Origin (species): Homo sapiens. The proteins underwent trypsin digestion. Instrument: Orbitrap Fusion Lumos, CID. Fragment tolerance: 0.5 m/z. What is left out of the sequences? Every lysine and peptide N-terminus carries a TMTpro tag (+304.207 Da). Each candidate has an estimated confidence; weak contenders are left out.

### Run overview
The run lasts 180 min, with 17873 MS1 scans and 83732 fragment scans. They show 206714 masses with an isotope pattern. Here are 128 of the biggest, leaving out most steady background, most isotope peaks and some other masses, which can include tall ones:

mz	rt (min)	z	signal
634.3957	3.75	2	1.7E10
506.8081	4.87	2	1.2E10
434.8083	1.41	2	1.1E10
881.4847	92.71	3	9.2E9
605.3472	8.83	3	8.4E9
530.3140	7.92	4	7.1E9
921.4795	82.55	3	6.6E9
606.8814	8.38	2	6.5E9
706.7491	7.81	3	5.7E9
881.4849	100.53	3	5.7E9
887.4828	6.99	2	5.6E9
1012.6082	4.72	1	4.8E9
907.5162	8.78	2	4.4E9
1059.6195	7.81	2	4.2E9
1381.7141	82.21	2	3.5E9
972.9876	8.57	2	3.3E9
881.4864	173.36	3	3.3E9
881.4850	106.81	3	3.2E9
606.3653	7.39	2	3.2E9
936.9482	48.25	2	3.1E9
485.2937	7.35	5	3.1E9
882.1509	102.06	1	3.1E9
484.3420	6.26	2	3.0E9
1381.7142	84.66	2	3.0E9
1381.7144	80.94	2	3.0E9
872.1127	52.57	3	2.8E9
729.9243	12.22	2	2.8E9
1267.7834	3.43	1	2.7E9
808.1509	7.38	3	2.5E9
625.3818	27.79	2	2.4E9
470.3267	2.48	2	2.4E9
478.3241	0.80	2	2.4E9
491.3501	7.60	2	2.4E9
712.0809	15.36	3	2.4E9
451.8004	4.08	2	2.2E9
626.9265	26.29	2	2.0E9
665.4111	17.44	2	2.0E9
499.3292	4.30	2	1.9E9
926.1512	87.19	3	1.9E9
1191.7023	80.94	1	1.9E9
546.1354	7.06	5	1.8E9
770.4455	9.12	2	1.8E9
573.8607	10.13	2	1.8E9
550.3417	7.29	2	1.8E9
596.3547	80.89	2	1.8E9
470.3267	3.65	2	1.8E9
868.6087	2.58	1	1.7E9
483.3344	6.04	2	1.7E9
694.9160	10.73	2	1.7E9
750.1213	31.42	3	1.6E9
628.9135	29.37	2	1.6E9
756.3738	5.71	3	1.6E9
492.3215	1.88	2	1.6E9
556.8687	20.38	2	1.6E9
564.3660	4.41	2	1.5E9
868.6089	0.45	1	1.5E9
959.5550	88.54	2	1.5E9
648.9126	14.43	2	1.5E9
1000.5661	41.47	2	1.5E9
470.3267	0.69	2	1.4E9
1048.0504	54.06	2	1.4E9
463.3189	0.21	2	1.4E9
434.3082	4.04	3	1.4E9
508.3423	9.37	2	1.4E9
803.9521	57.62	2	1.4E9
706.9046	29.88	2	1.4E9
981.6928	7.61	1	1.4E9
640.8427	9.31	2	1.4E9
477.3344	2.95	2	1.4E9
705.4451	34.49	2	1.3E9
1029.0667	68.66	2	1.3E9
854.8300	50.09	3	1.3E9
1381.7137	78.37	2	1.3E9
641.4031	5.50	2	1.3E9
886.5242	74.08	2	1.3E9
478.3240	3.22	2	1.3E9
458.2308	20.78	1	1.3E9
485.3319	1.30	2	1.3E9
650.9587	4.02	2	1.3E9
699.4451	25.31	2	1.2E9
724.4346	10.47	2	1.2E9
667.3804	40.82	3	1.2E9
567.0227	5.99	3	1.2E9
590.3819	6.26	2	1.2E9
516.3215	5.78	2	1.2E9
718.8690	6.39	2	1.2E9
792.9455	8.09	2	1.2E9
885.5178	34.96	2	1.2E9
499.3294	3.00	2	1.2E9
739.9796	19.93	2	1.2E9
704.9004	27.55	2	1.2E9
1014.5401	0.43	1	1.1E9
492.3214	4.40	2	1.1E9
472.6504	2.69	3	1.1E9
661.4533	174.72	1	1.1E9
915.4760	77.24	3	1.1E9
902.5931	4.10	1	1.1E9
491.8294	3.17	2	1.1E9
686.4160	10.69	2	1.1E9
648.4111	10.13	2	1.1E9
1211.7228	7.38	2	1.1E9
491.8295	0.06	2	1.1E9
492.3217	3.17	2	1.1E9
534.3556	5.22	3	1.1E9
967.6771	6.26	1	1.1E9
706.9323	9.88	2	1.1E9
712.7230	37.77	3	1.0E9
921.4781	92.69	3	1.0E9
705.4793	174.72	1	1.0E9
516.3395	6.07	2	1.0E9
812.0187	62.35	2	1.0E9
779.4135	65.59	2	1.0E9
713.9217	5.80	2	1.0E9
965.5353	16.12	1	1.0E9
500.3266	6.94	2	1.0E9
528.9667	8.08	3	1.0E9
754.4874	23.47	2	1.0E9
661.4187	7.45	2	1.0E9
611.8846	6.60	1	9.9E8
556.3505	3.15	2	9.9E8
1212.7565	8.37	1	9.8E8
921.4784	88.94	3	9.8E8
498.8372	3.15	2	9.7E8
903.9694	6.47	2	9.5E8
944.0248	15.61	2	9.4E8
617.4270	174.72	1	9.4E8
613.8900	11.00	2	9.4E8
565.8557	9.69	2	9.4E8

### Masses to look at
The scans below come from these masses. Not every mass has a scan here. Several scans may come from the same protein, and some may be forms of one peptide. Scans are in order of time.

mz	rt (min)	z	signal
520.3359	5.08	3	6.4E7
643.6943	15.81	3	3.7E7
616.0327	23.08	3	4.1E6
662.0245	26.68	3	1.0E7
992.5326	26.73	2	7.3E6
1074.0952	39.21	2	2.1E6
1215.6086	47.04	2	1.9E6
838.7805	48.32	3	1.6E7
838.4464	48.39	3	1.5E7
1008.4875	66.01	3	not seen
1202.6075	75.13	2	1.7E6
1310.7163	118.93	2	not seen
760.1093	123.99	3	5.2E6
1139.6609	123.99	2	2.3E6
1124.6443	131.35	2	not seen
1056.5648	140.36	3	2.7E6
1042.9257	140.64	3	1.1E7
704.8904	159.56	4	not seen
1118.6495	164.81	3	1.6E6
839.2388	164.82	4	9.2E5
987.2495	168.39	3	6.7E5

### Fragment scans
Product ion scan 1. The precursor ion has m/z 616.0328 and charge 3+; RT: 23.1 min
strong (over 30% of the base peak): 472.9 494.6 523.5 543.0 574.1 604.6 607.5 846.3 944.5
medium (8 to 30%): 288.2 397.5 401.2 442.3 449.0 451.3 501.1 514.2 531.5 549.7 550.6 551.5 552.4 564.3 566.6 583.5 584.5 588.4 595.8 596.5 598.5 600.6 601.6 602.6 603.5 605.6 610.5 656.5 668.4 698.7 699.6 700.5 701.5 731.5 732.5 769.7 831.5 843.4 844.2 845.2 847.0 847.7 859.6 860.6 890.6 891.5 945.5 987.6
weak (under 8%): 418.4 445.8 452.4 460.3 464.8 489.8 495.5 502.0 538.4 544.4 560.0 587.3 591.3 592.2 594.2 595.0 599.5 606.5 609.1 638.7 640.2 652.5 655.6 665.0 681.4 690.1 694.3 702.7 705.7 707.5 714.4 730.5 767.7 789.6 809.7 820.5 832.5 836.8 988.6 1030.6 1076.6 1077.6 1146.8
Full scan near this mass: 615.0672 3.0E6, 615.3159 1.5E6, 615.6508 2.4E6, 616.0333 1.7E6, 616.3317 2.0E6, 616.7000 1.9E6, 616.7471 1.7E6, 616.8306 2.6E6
Explained peaks:
y2	288.2
y4	442.3
y6	656.5
y7^2	397.5
y8	890.6
y9	987.6
y9^2	494.6
b1	418.4
b2	531.5
b3	602.6
b4	731.5
b5	859.6
b8^2	595.8
b9^2	652.5
b3-H2O	584.5
b4+i	732.5
b5+i	860.6
Proposed sequence: LIAEQPPHLTPGIR
Confidence: 99%

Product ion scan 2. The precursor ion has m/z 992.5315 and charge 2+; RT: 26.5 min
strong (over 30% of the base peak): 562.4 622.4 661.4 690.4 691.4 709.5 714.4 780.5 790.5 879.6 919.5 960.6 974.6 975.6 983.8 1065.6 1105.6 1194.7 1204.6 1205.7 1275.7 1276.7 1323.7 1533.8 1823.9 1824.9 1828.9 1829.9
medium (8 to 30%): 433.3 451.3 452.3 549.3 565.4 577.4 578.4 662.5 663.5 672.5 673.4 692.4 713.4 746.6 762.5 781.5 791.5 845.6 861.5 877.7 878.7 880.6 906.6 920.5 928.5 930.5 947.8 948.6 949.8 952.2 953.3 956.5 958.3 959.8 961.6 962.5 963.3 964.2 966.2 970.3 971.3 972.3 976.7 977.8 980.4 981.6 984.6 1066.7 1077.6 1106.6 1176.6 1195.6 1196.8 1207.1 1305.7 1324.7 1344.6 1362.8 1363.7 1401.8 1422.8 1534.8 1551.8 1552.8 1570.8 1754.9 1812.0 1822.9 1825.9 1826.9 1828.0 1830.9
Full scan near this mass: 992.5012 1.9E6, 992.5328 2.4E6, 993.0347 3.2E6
Explained peaks:
y1	451.3
y2	565.4
y3	622.4
y4	709.5
y5	780.5
y6	879.6
y7	1065.6
y8	1194.7
y9	1323.7
y10	1422.8
y11	1551.8
b1	433.3
b2	562.4
b3	661.4
b4	790.5
b5	919.5
b6	1105.6
b7	1204.6
b8	1275.7
b9	1362.8
b11	1533.8
y4-H2O	691.4
y6-H2O	861.5
y9-H2O	1305.7
b9-H2O	1344.6
b10-H2O	1401.8
a6	1077.6
a4 or y5-H2O	762.5
y8-H2O or a7	1176.6
parent-H2O^2	983.8
y4-H2O+i	692.4
y5+i	781.5
b4+i	791.5
y6+i	880.6
b5+i	920.5
y7+i	1066.7
b6+i	1106.6
y8+i	1195.6
b7+i	1205.7
b8+i	1276.7
y9+i	1324.7
b9+i	1363.7
y11+i	1552.8
Proposed sequence: QEVEEWVASGNK
Confidence: 99%

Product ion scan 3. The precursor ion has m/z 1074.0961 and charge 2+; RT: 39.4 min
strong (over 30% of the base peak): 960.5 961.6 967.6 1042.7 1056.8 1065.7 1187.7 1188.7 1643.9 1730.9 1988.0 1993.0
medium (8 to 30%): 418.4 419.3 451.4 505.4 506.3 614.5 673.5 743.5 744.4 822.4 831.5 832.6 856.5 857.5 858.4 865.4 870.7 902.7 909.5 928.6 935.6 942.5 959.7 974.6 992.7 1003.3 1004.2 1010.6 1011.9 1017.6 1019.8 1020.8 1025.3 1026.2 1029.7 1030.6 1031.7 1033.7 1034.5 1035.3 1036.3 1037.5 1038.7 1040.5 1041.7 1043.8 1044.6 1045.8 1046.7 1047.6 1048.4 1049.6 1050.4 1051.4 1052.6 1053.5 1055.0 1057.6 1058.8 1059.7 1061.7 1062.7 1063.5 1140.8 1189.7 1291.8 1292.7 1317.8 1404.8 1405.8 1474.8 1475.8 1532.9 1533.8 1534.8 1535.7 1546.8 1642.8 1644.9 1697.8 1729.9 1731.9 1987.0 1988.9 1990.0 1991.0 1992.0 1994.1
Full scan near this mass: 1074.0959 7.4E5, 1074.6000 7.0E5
Explained peaks:
y1	451.4
y2	614.5
y3	743.5
y4	856.5
y7	1187.7
y10	1474.8
y12	1642.8
y13	1729.9
b1	418.4
b2	505.4
b4	673.5
b6	831.5
b7	960.5
b10	1291.8
b11	1404.8
b12	1533.8
b7-H2O	942.5
b1+i	419.3
b2+i	506.3
Proposed sequence: ISPAGTEPAYIEYK
Confidence: 99%

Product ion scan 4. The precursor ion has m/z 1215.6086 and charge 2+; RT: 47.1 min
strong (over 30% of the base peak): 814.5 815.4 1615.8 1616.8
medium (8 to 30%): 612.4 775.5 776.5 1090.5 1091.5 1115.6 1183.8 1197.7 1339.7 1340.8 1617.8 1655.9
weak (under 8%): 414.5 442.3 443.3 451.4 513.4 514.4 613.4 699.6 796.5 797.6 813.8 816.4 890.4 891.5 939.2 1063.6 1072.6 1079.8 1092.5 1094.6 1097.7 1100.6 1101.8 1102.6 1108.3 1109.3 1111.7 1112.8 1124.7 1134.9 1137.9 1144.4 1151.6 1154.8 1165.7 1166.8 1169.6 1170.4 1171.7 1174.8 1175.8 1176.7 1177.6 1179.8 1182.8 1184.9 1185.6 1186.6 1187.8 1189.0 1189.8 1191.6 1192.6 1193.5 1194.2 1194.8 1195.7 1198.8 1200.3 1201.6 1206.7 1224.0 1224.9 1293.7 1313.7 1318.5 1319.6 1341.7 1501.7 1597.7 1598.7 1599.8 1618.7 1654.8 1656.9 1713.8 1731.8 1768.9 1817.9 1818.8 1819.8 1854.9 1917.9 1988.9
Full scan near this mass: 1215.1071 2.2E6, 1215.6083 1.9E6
Explained peaks:
y9	1091.5
y11	1319.6
y14	1616.8
y15	1731.8
y16	1818.8
y17	1917.9
y18	1988.9
b1	442.3
b2	513.4
b3	612.4
b4	699.6
b5	814.5
b8	1111.7
b10	1339.7
y13-H2O	1501.7
y14-H2O	1598.7
y15-H2O	1713.8
b5-H2O	796.5
a1	414.5
b3+i	613.4
b5+i	815.4
y9+i	1092.5
y14+i	1617.8
y16+i	1819.8
Proposed sequence: HAVSDPSILDSLDLN[+0.9840]EDER
Confidence: 75%
Not ruled out: HAVSDPSILDSLDLNEDER selected as M+1, probability 15%
The 1 Da shift has two readings: isotope or deamidation.

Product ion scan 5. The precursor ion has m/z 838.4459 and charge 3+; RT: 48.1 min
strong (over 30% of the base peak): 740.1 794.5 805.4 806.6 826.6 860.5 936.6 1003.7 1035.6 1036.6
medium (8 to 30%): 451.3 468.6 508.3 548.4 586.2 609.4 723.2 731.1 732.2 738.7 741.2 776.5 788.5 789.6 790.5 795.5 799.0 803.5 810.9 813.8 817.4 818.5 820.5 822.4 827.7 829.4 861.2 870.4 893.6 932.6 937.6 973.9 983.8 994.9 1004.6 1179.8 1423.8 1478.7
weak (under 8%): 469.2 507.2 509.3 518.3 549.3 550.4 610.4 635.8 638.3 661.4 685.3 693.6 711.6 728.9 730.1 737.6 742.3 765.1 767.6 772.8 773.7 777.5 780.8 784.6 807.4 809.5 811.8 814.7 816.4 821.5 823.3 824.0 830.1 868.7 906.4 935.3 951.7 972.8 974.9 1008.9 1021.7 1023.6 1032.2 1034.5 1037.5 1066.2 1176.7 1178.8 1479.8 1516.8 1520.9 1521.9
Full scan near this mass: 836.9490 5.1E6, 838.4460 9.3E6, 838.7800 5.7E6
Explained peaks:
y1	451.3
y2	508.3
y3	609.4
y4	737.6
y5	794.5
y6	893.6
y7	1021.7
y11	1478.7
y11^2	740.1
y12^2	789.6
b4	661.4
b7	936.6
b8	1035.6
b13^2	810.9
b14^2	860.5
b17^2	1003.7
y5-H2O	776.5
y11-H2O^2	731.1
y2+i	509.3
y3+i	610.4
y5+i	795.5
b7+i	937.6
b8+i	1036.6
y11+i	1479.8
Proposed sequence: AAVDAGFVPNDMQVGQTGK
Confidence: 99%

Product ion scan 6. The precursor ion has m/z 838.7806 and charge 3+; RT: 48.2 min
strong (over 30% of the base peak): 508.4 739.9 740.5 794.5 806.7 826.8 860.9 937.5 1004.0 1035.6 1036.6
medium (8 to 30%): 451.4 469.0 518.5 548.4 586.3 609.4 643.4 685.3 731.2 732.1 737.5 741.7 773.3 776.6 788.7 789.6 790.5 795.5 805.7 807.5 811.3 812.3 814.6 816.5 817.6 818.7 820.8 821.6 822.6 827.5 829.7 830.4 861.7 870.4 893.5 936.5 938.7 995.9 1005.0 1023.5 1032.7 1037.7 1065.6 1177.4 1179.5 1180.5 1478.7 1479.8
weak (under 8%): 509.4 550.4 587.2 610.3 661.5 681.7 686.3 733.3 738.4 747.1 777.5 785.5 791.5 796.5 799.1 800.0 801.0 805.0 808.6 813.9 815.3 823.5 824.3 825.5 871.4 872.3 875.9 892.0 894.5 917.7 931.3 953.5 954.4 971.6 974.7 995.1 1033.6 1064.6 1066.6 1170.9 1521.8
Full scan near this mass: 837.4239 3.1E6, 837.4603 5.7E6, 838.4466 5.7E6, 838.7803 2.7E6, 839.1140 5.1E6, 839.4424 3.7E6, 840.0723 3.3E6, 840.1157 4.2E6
Compared with scan 5, the neutral mass is about 1.00 Da heavier. Recurring here: that scan's b17^2, y1, y2, y3, y4, y5, y6 and y11^2.
Explained peaks:
y1	451.4
y2	508.4
y3	609.4
y4	737.5
y5	794.5
y6	893.5
y11	1479.8
y11^2	740.5
y14^2	892.0
b4	661.5
b7	936.5
b8	1035.6
b13^2	811.3
b14^2	860.9
b16^2	953.5
b17^2	1004.0
b18^2	1032.7
b4-H2O	643.4
b17-H2O^2	995.1
b18-H2O^2	1023.5
b8^2 or a3	518.5
y2+i	509.4
y3+i	610.3
y5+i	795.5
b8+i	1036.6
Proposed sequence: AAVDAGFVPN[+0.9840]DMQVGQTGK
Confidence: 60%
Not ruled out: AAVDAGFVPNDMQ[+0.9840]VGQTGK, probability 25%
Same sequence; the site is what is uncertain.

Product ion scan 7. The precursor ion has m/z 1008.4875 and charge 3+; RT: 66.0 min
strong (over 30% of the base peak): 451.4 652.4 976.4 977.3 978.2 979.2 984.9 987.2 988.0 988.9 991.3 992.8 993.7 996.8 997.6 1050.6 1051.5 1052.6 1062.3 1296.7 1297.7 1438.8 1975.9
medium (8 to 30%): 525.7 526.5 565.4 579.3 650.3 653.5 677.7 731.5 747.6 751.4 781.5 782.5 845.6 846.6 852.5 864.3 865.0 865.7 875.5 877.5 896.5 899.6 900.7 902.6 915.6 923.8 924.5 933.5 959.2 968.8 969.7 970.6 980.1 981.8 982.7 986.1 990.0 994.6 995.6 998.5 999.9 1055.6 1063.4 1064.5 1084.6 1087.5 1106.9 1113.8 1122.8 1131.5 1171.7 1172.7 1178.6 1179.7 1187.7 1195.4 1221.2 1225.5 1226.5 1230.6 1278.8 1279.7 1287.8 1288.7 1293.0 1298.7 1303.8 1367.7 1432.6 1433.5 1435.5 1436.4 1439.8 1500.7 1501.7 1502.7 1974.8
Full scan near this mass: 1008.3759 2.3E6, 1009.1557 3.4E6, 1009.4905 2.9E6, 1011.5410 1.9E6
Explained peaks:
y1	451.4
y3	565.4
y4	652.4
y5	781.5
y6	852.5
y8	1050.6
y9	1178.6
y10	1279.7
y16^2	981.8
y19^2	1131.5
b5	933.5
b7	1225.5
b8	1296.7
b10	1500.7
b19-H2O^2	1221.2
y4+i	653.5
b8+i	1297.7
Proposed sequence: FYFNGEYAGFDETQPTAESGGK
Confidence: 99%

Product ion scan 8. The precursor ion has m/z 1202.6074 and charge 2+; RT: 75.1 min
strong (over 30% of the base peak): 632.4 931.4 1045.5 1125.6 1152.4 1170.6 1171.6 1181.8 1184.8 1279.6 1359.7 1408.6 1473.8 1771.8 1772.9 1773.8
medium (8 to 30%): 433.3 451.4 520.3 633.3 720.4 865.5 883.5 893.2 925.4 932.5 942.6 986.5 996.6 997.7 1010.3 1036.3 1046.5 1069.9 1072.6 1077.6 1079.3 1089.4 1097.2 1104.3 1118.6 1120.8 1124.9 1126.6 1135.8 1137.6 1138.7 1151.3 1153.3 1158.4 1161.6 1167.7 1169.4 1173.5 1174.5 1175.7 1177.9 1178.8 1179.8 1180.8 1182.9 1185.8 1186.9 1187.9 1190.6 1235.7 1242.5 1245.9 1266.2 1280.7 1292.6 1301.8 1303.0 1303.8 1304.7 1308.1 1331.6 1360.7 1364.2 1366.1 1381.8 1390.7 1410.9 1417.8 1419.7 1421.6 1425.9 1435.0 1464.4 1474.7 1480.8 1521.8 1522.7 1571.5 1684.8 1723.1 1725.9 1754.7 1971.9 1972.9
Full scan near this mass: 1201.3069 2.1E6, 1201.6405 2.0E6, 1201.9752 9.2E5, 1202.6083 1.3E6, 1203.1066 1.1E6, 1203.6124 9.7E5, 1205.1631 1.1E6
Explained peaks:
y5	632.4
y8	931.4
y9	1045.5
y11	1279.6
y12	1408.6
y13	1521.8
y14	1684.8
y15	1771.8
y17	1971.9
y17^2	986.5
b1	433.3
b2	520.3
b3	633.3
b4	720.4
b5	883.5
b6	996.6
b7	1125.6
b9	1359.7
b10	1473.8
b13	1772.9
b5-H2O	865.5
y8+i	932.5
b6+i	997.7
y9+i	1046.5
b7+i	1126.6
y11+i	1280.7
b9+i	1360.7
b10+i	1474.7
y13+i	1522.7
b13+i	1773.8
y17+i	1972.9
Proposed sequence: QSLSYLEAYNPSDGTWLR
Confidence: 99%

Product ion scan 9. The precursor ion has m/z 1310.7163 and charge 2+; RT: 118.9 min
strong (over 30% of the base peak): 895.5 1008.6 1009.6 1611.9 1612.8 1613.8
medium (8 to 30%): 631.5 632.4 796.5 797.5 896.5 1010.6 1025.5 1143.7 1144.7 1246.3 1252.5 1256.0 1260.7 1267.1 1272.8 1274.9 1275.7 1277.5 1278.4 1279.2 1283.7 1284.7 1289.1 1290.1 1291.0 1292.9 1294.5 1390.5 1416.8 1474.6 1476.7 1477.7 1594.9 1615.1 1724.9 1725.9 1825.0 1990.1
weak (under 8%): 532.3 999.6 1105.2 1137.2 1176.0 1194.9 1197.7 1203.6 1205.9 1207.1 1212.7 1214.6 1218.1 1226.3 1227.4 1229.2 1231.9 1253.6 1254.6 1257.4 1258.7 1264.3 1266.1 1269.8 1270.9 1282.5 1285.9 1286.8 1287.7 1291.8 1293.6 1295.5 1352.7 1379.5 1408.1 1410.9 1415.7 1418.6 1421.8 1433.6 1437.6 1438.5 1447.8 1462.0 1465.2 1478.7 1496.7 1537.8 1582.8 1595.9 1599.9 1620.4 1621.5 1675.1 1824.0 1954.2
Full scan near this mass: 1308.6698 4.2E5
Explained peaks:
y4	532.3
y5	631.5
y9	999.6
y11	1143.7
y14	1416.8
y16	1612.8
y17	1725.9
y18	1825.0
y19	1954.2
b4	796.5
b5	895.5
b6	1008.6
b17	1990.1
y12-NH3	1197.7
y13-H2O	1283.7
y13-NH3	1284.7
y16-H2O	1594.9
y5+i	632.4
b4+i	797.5
b5+i	896.5
b6+i	1009.6
y11+i	1144.7
y16+i	1613.8
Proposed sequence: NTFEVIPVN[+0.9840]SAGSPVGDVPFIR
Confidence: 50%
Not ruled out: NTFEVIPVNSAGSPVGDVPFIR selected as M+1, probability 35%
The 1 Da shift has two readings: isotope or deamidation.

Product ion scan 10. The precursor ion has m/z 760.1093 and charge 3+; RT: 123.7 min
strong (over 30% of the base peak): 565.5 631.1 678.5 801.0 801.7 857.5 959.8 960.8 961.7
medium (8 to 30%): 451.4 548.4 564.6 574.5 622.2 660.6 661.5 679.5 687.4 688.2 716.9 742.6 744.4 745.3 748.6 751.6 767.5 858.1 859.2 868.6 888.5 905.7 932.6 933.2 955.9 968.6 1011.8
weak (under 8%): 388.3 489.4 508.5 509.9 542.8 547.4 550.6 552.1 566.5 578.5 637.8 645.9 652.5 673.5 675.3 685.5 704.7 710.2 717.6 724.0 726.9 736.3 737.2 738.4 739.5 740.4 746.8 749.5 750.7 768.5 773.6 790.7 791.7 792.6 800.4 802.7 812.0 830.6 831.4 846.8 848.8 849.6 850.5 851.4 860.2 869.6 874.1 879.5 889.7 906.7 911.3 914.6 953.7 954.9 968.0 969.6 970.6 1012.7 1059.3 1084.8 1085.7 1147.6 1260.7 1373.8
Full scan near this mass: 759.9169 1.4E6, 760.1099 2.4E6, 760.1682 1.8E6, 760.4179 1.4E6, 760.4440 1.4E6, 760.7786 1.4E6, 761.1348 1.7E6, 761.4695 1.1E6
Explained peaks:
y1	451.4
y2	565.5
y3	678.5
y5	905.7
b4	673.5
b8	1147.6
b8^2	574.5
b10	1373.8
b10^2	687.4
b11^2	744.4
b12^2	801.0
b13^2	857.5
y2-NH3	548.4
y3-H2O	660.6
y5-NH3	888.5
b5-H2O	742.6
b9-H2O^2 or y8-H2O^2	622.2
y8^2 or b9^2	631.1
y3+i	679.5
y5+i	906.7
Proposed sequence: PASISEEELLNLINK
Confidence: 99%

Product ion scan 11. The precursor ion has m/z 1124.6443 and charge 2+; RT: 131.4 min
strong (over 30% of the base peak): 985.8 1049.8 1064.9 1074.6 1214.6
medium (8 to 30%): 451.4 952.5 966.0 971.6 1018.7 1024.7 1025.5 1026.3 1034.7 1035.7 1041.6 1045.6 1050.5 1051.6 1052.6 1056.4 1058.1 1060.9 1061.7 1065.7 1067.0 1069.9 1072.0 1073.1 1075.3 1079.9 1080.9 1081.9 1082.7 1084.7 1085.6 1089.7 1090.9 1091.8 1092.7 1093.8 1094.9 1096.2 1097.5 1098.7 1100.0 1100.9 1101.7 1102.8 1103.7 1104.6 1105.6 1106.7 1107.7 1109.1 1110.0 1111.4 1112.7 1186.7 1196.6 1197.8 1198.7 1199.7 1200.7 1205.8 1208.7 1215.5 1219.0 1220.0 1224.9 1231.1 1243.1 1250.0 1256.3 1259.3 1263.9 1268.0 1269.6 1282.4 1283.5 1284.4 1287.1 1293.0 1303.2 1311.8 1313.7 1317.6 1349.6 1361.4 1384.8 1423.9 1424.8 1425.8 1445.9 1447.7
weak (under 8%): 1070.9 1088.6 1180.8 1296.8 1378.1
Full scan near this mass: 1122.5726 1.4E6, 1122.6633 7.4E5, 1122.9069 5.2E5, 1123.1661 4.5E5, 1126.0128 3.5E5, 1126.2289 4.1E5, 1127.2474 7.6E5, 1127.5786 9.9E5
Explained peaks:
y6	1034.7
y7	1197.8
y8	1296.8
y9	1425.8
b5	952.5
b6	1051.6
b7	1214.6
b8	1311.8
b11^2	985.8
y7-NH3	1180.8
b7-H2O	1196.6
y6+i	1035.7
b6+i	1052.6
y7+i	1198.7
b7+i	1215.5
Proposed sequence: FLEEEVYPLLKPY
Confidence: 98%

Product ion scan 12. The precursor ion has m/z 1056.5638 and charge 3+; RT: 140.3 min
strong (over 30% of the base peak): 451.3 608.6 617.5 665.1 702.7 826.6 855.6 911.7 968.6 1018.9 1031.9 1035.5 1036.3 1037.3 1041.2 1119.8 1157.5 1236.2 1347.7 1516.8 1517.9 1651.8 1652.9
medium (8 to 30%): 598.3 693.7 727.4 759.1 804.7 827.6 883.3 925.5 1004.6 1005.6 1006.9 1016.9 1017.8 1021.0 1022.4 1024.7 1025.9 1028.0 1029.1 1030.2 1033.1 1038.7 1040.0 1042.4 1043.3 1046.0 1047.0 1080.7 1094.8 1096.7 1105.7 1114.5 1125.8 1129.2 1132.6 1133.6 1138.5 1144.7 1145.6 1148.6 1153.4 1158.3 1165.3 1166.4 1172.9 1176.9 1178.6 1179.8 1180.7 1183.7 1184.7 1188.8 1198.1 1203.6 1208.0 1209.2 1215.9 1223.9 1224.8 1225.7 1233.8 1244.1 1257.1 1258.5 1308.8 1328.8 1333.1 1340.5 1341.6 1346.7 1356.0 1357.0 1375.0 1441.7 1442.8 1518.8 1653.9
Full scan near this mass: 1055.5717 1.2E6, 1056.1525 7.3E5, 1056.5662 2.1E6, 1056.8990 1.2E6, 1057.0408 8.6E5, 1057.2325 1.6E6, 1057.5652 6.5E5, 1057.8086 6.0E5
Explained peaks:
y1	451.3
y2	598.3
y3	727.4
y4	855.6
y6	1096.7
y7	1225.7
y8	1340.5
y9	1441.7
y11	1651.8
y11^2	826.6
y12^2	883.3
y13^2	911.7
y15^2	1018.9
b6	1004.6
b7	1132.6
b8	1233.8
b8^2	617.5
b9	1346.7
b11	1516.8
b11^2	759.1
b18^2	1157.5
b7-H2O	1114.5
b7+i	1133.6
y8+i	1341.6
y9+i	1442.8
b11+i	1517.9
y11+i	1652.9
Proposed sequence: WLAEAEQTLGLPITDEQIQEM[+15.9949]K
Confidence: 99%

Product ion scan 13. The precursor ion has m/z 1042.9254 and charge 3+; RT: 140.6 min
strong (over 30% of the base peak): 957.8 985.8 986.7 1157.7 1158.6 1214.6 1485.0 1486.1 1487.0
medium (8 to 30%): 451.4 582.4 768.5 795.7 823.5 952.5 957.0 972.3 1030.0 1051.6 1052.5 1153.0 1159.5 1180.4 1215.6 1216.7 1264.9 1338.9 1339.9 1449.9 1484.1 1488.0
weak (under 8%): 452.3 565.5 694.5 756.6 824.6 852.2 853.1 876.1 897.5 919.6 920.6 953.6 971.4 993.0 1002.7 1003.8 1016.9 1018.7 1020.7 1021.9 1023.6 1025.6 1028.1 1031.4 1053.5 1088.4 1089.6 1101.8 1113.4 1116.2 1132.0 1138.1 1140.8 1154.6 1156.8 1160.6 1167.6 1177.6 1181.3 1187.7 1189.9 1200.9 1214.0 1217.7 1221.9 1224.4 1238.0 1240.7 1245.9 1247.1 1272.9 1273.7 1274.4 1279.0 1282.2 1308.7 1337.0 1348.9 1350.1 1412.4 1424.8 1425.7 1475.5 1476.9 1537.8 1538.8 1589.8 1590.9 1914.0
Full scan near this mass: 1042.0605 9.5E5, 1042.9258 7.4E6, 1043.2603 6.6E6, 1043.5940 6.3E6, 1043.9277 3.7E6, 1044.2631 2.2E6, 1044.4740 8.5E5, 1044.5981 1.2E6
Compared with scan 11, this peptide measures about 878.48 Da heavier. Shared peaks include scan 11's b5, b6, b7 and b11^2.
Explained peaks:
y1	451.4
y2	582.4
y4	768.5
y5	897.5
y7	1157.7
y8^2	795.7
y9^2	852.2
y11^2	957.0
y13^2	1088.4
y14^2	1153.0
b2	565.5
b3	694.5
b4	823.5
b5	952.5
b6	1051.6
b7	1214.6
b9	1424.8
b10	1537.8
b11^2	985.8
b14^2	1180.4
b17^2	1338.9
a6	1023.6
y12-H2O^2 or y12-NH3^2	1030.0
b4+i	824.6
b5+i	953.6
b6+i	1052.5
y7+i	1158.6
b7+i	1215.6
b9+i	1425.7
b10+i	1538.8
Proposed sequence: FLEEEVYPLLKPYESVMK
Confidence: 99%

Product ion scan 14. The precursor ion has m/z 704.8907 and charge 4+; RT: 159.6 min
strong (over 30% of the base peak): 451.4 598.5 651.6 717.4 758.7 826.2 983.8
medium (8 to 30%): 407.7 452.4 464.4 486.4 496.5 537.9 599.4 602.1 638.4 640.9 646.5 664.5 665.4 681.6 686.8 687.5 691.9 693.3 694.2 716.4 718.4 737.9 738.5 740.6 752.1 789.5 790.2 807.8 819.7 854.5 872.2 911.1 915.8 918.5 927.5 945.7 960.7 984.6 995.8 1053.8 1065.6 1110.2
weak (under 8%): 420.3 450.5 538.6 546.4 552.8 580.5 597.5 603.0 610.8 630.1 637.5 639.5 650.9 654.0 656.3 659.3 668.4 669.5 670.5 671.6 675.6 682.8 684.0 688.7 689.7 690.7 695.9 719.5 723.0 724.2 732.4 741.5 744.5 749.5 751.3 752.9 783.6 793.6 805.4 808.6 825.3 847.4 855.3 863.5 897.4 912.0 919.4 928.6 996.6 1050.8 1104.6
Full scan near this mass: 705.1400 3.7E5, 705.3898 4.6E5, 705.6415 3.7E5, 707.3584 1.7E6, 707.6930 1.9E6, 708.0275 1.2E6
Explained peaks:
y1	451.4
y2	598.5
y10^2	723.0
y11^2	758.7
y13^2	872.2
y14^2	945.7
b1	420.3
b3	646.5
b4	717.4
b6	927.5
b9^2	651.6
b10^2	686.8
b12^2	826.2
b13^2	854.5
b14^2	911.1
b15^2	960.7
b17^2	1053.8
b18^2	1110.2
y1+i	452.4
y2+i	599.4
b4+i	718.4
b6+i	928.6
Proposed sequence: DPEAPIFQVADYGIVADLFK
Confidence: 99%

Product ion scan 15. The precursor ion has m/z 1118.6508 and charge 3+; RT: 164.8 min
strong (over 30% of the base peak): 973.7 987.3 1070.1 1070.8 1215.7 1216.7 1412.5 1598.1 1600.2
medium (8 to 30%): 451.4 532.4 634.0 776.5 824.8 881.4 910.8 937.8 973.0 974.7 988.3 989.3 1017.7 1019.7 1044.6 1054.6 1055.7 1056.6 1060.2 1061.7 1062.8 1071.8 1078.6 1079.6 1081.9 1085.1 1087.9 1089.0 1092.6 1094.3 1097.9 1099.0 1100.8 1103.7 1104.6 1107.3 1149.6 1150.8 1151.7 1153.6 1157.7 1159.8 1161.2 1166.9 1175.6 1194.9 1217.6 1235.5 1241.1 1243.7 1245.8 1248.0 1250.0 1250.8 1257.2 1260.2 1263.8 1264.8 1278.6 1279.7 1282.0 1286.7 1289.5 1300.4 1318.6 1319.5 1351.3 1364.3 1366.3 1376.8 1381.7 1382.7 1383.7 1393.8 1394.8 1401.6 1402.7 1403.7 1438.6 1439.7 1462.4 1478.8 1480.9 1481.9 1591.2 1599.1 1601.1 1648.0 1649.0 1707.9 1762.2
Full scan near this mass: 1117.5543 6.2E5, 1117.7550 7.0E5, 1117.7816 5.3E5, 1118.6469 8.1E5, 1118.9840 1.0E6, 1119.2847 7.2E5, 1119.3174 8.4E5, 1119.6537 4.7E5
Explained peaks:
y9	1017.7
y11	1215.7
y12	1648.0
y12^2	824.8
y13^2	881.4
y14^2	937.8
y15^2	987.3
y16^2	1044.6
y18^2	1150.8
b2	532.4
b4	776.5
b6	1054.6
b7	1153.6
b9	1381.7
b10	1480.9
b13^2	1070.1
b19^2	1382.7
y11+i	1216.7
Proposed sequence: NLPFYDVLDVLIKPTSLVQSSIQR
Confidence: 99%

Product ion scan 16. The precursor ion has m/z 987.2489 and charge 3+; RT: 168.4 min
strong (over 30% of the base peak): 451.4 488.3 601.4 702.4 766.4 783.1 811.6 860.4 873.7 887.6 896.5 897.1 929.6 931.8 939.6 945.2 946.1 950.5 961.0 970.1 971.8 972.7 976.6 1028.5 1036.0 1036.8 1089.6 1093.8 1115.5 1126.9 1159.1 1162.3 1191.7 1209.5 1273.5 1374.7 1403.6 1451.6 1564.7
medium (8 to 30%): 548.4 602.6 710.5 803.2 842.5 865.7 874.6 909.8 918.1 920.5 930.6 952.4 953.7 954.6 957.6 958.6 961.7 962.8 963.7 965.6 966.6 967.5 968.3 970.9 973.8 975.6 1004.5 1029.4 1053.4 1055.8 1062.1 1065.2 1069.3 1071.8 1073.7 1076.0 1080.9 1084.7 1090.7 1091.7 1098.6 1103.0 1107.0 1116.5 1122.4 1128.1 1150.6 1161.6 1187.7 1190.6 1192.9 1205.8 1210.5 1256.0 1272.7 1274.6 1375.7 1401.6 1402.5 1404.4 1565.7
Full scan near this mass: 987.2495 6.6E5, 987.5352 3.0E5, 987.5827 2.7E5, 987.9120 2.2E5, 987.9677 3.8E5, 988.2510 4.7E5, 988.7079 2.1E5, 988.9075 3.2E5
Explained peaks:
y1	451.4
y4	710.5
y9	1272.7
y18^2	1073.7
b18^2	1069.3
b20^2	1161.6
Proposed sequence: IVAPELYIAVGISGAIQHLAGMK
Confidence: 60%

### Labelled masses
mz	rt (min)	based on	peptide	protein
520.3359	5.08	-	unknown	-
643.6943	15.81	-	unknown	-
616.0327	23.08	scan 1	LIAEQPPHLTPGIR	PSPH
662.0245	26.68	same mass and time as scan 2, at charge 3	QEVEEWVASGNK	MTHFD2
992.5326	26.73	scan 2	QEVEEWVASGNK	MTHFD2
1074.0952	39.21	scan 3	ISPAGTEPAYIEYK	DIP2B
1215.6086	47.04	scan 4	HAVSDPSILDSLDLN[+0.9840]EDER (uncertain)	EIF2S1
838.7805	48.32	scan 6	AAVDAGFVPN[+0.9840]DMQVGQTGK (site uncertain)	ETFA
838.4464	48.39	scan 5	AAVDAGFVPNDMQVGQTGK	ETFA
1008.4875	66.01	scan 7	FYFNGEYAGFDETQPTAESGGK	PSPH
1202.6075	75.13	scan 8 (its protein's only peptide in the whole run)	QSLSYLEAYNPSDGTWLR	KEAP1 (rests on one peptide)
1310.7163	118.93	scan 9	NTFEVIPVN[+0.9840]SAGSPVGDVPFIR (uncertain)	DIP2B
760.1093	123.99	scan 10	PASISEEELLNLINK	MTHFD2
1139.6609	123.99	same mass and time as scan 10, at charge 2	PASISEEELLNLINK	MTHFD2
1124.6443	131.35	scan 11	FLEEEVYPLLKPY	ADSL
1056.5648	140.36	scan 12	WLAEAEQTLGLPITDEQIQEM[+15.9949]K	ADSL
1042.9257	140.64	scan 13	FLEEEVYPLLKPYESVMK	ADSL
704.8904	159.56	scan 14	DPEAPIFQVADYGIVADLFK	ETFA
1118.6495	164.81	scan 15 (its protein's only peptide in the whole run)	NLPFYDVLDVLIKPTSLVQSSIQR	PIAS2 (rests on one peptide)
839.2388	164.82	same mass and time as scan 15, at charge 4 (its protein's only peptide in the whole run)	NLPFYDVLDVLIKPTSLVQSSIQR	PIAS2 (rests on one peptide)
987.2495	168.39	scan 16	IVAPELYIAVGISGAIQHLAGMK (uncertain)	ETFA, if the peptide is right

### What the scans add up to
- Scans 1 and 7: 2 peptides of Phosphoserine phosphatase (PSPH, P78330). These scans cover residues 79-92 and 137-158 of its 225 residues.
- Scans 2 and 10: 2 peptides of Bifunctional methylenetetrahydrofolate dehydrogenase/cyclohydrolase, mitochondrial (MTHFD2, P13995). These scans cover residues 55-66 and 105-119 of its 350 residues.
- Scans 3 and 9: 2 peptides of Disco-interacting protein 2 homolog B (DIP2B, Q9P265). These scans cover residues 506-519 and 772-793 of its 1576 residues.
- Scans 5, 6 and 14: 2 peptides of Electron transfer flavoprotein subunit alpha, mitochondrial (ETFA, P13804). These scans cover residues 250-268 and 302-321 of its 333 residues. Scan 16 may belong here too.
- Scans 11, 12 and 13: 3 peptides of Adenylosuccinate lyase (ADSL, P30566). These scans cover residues 45-66 and 460-477 of its 484 residues.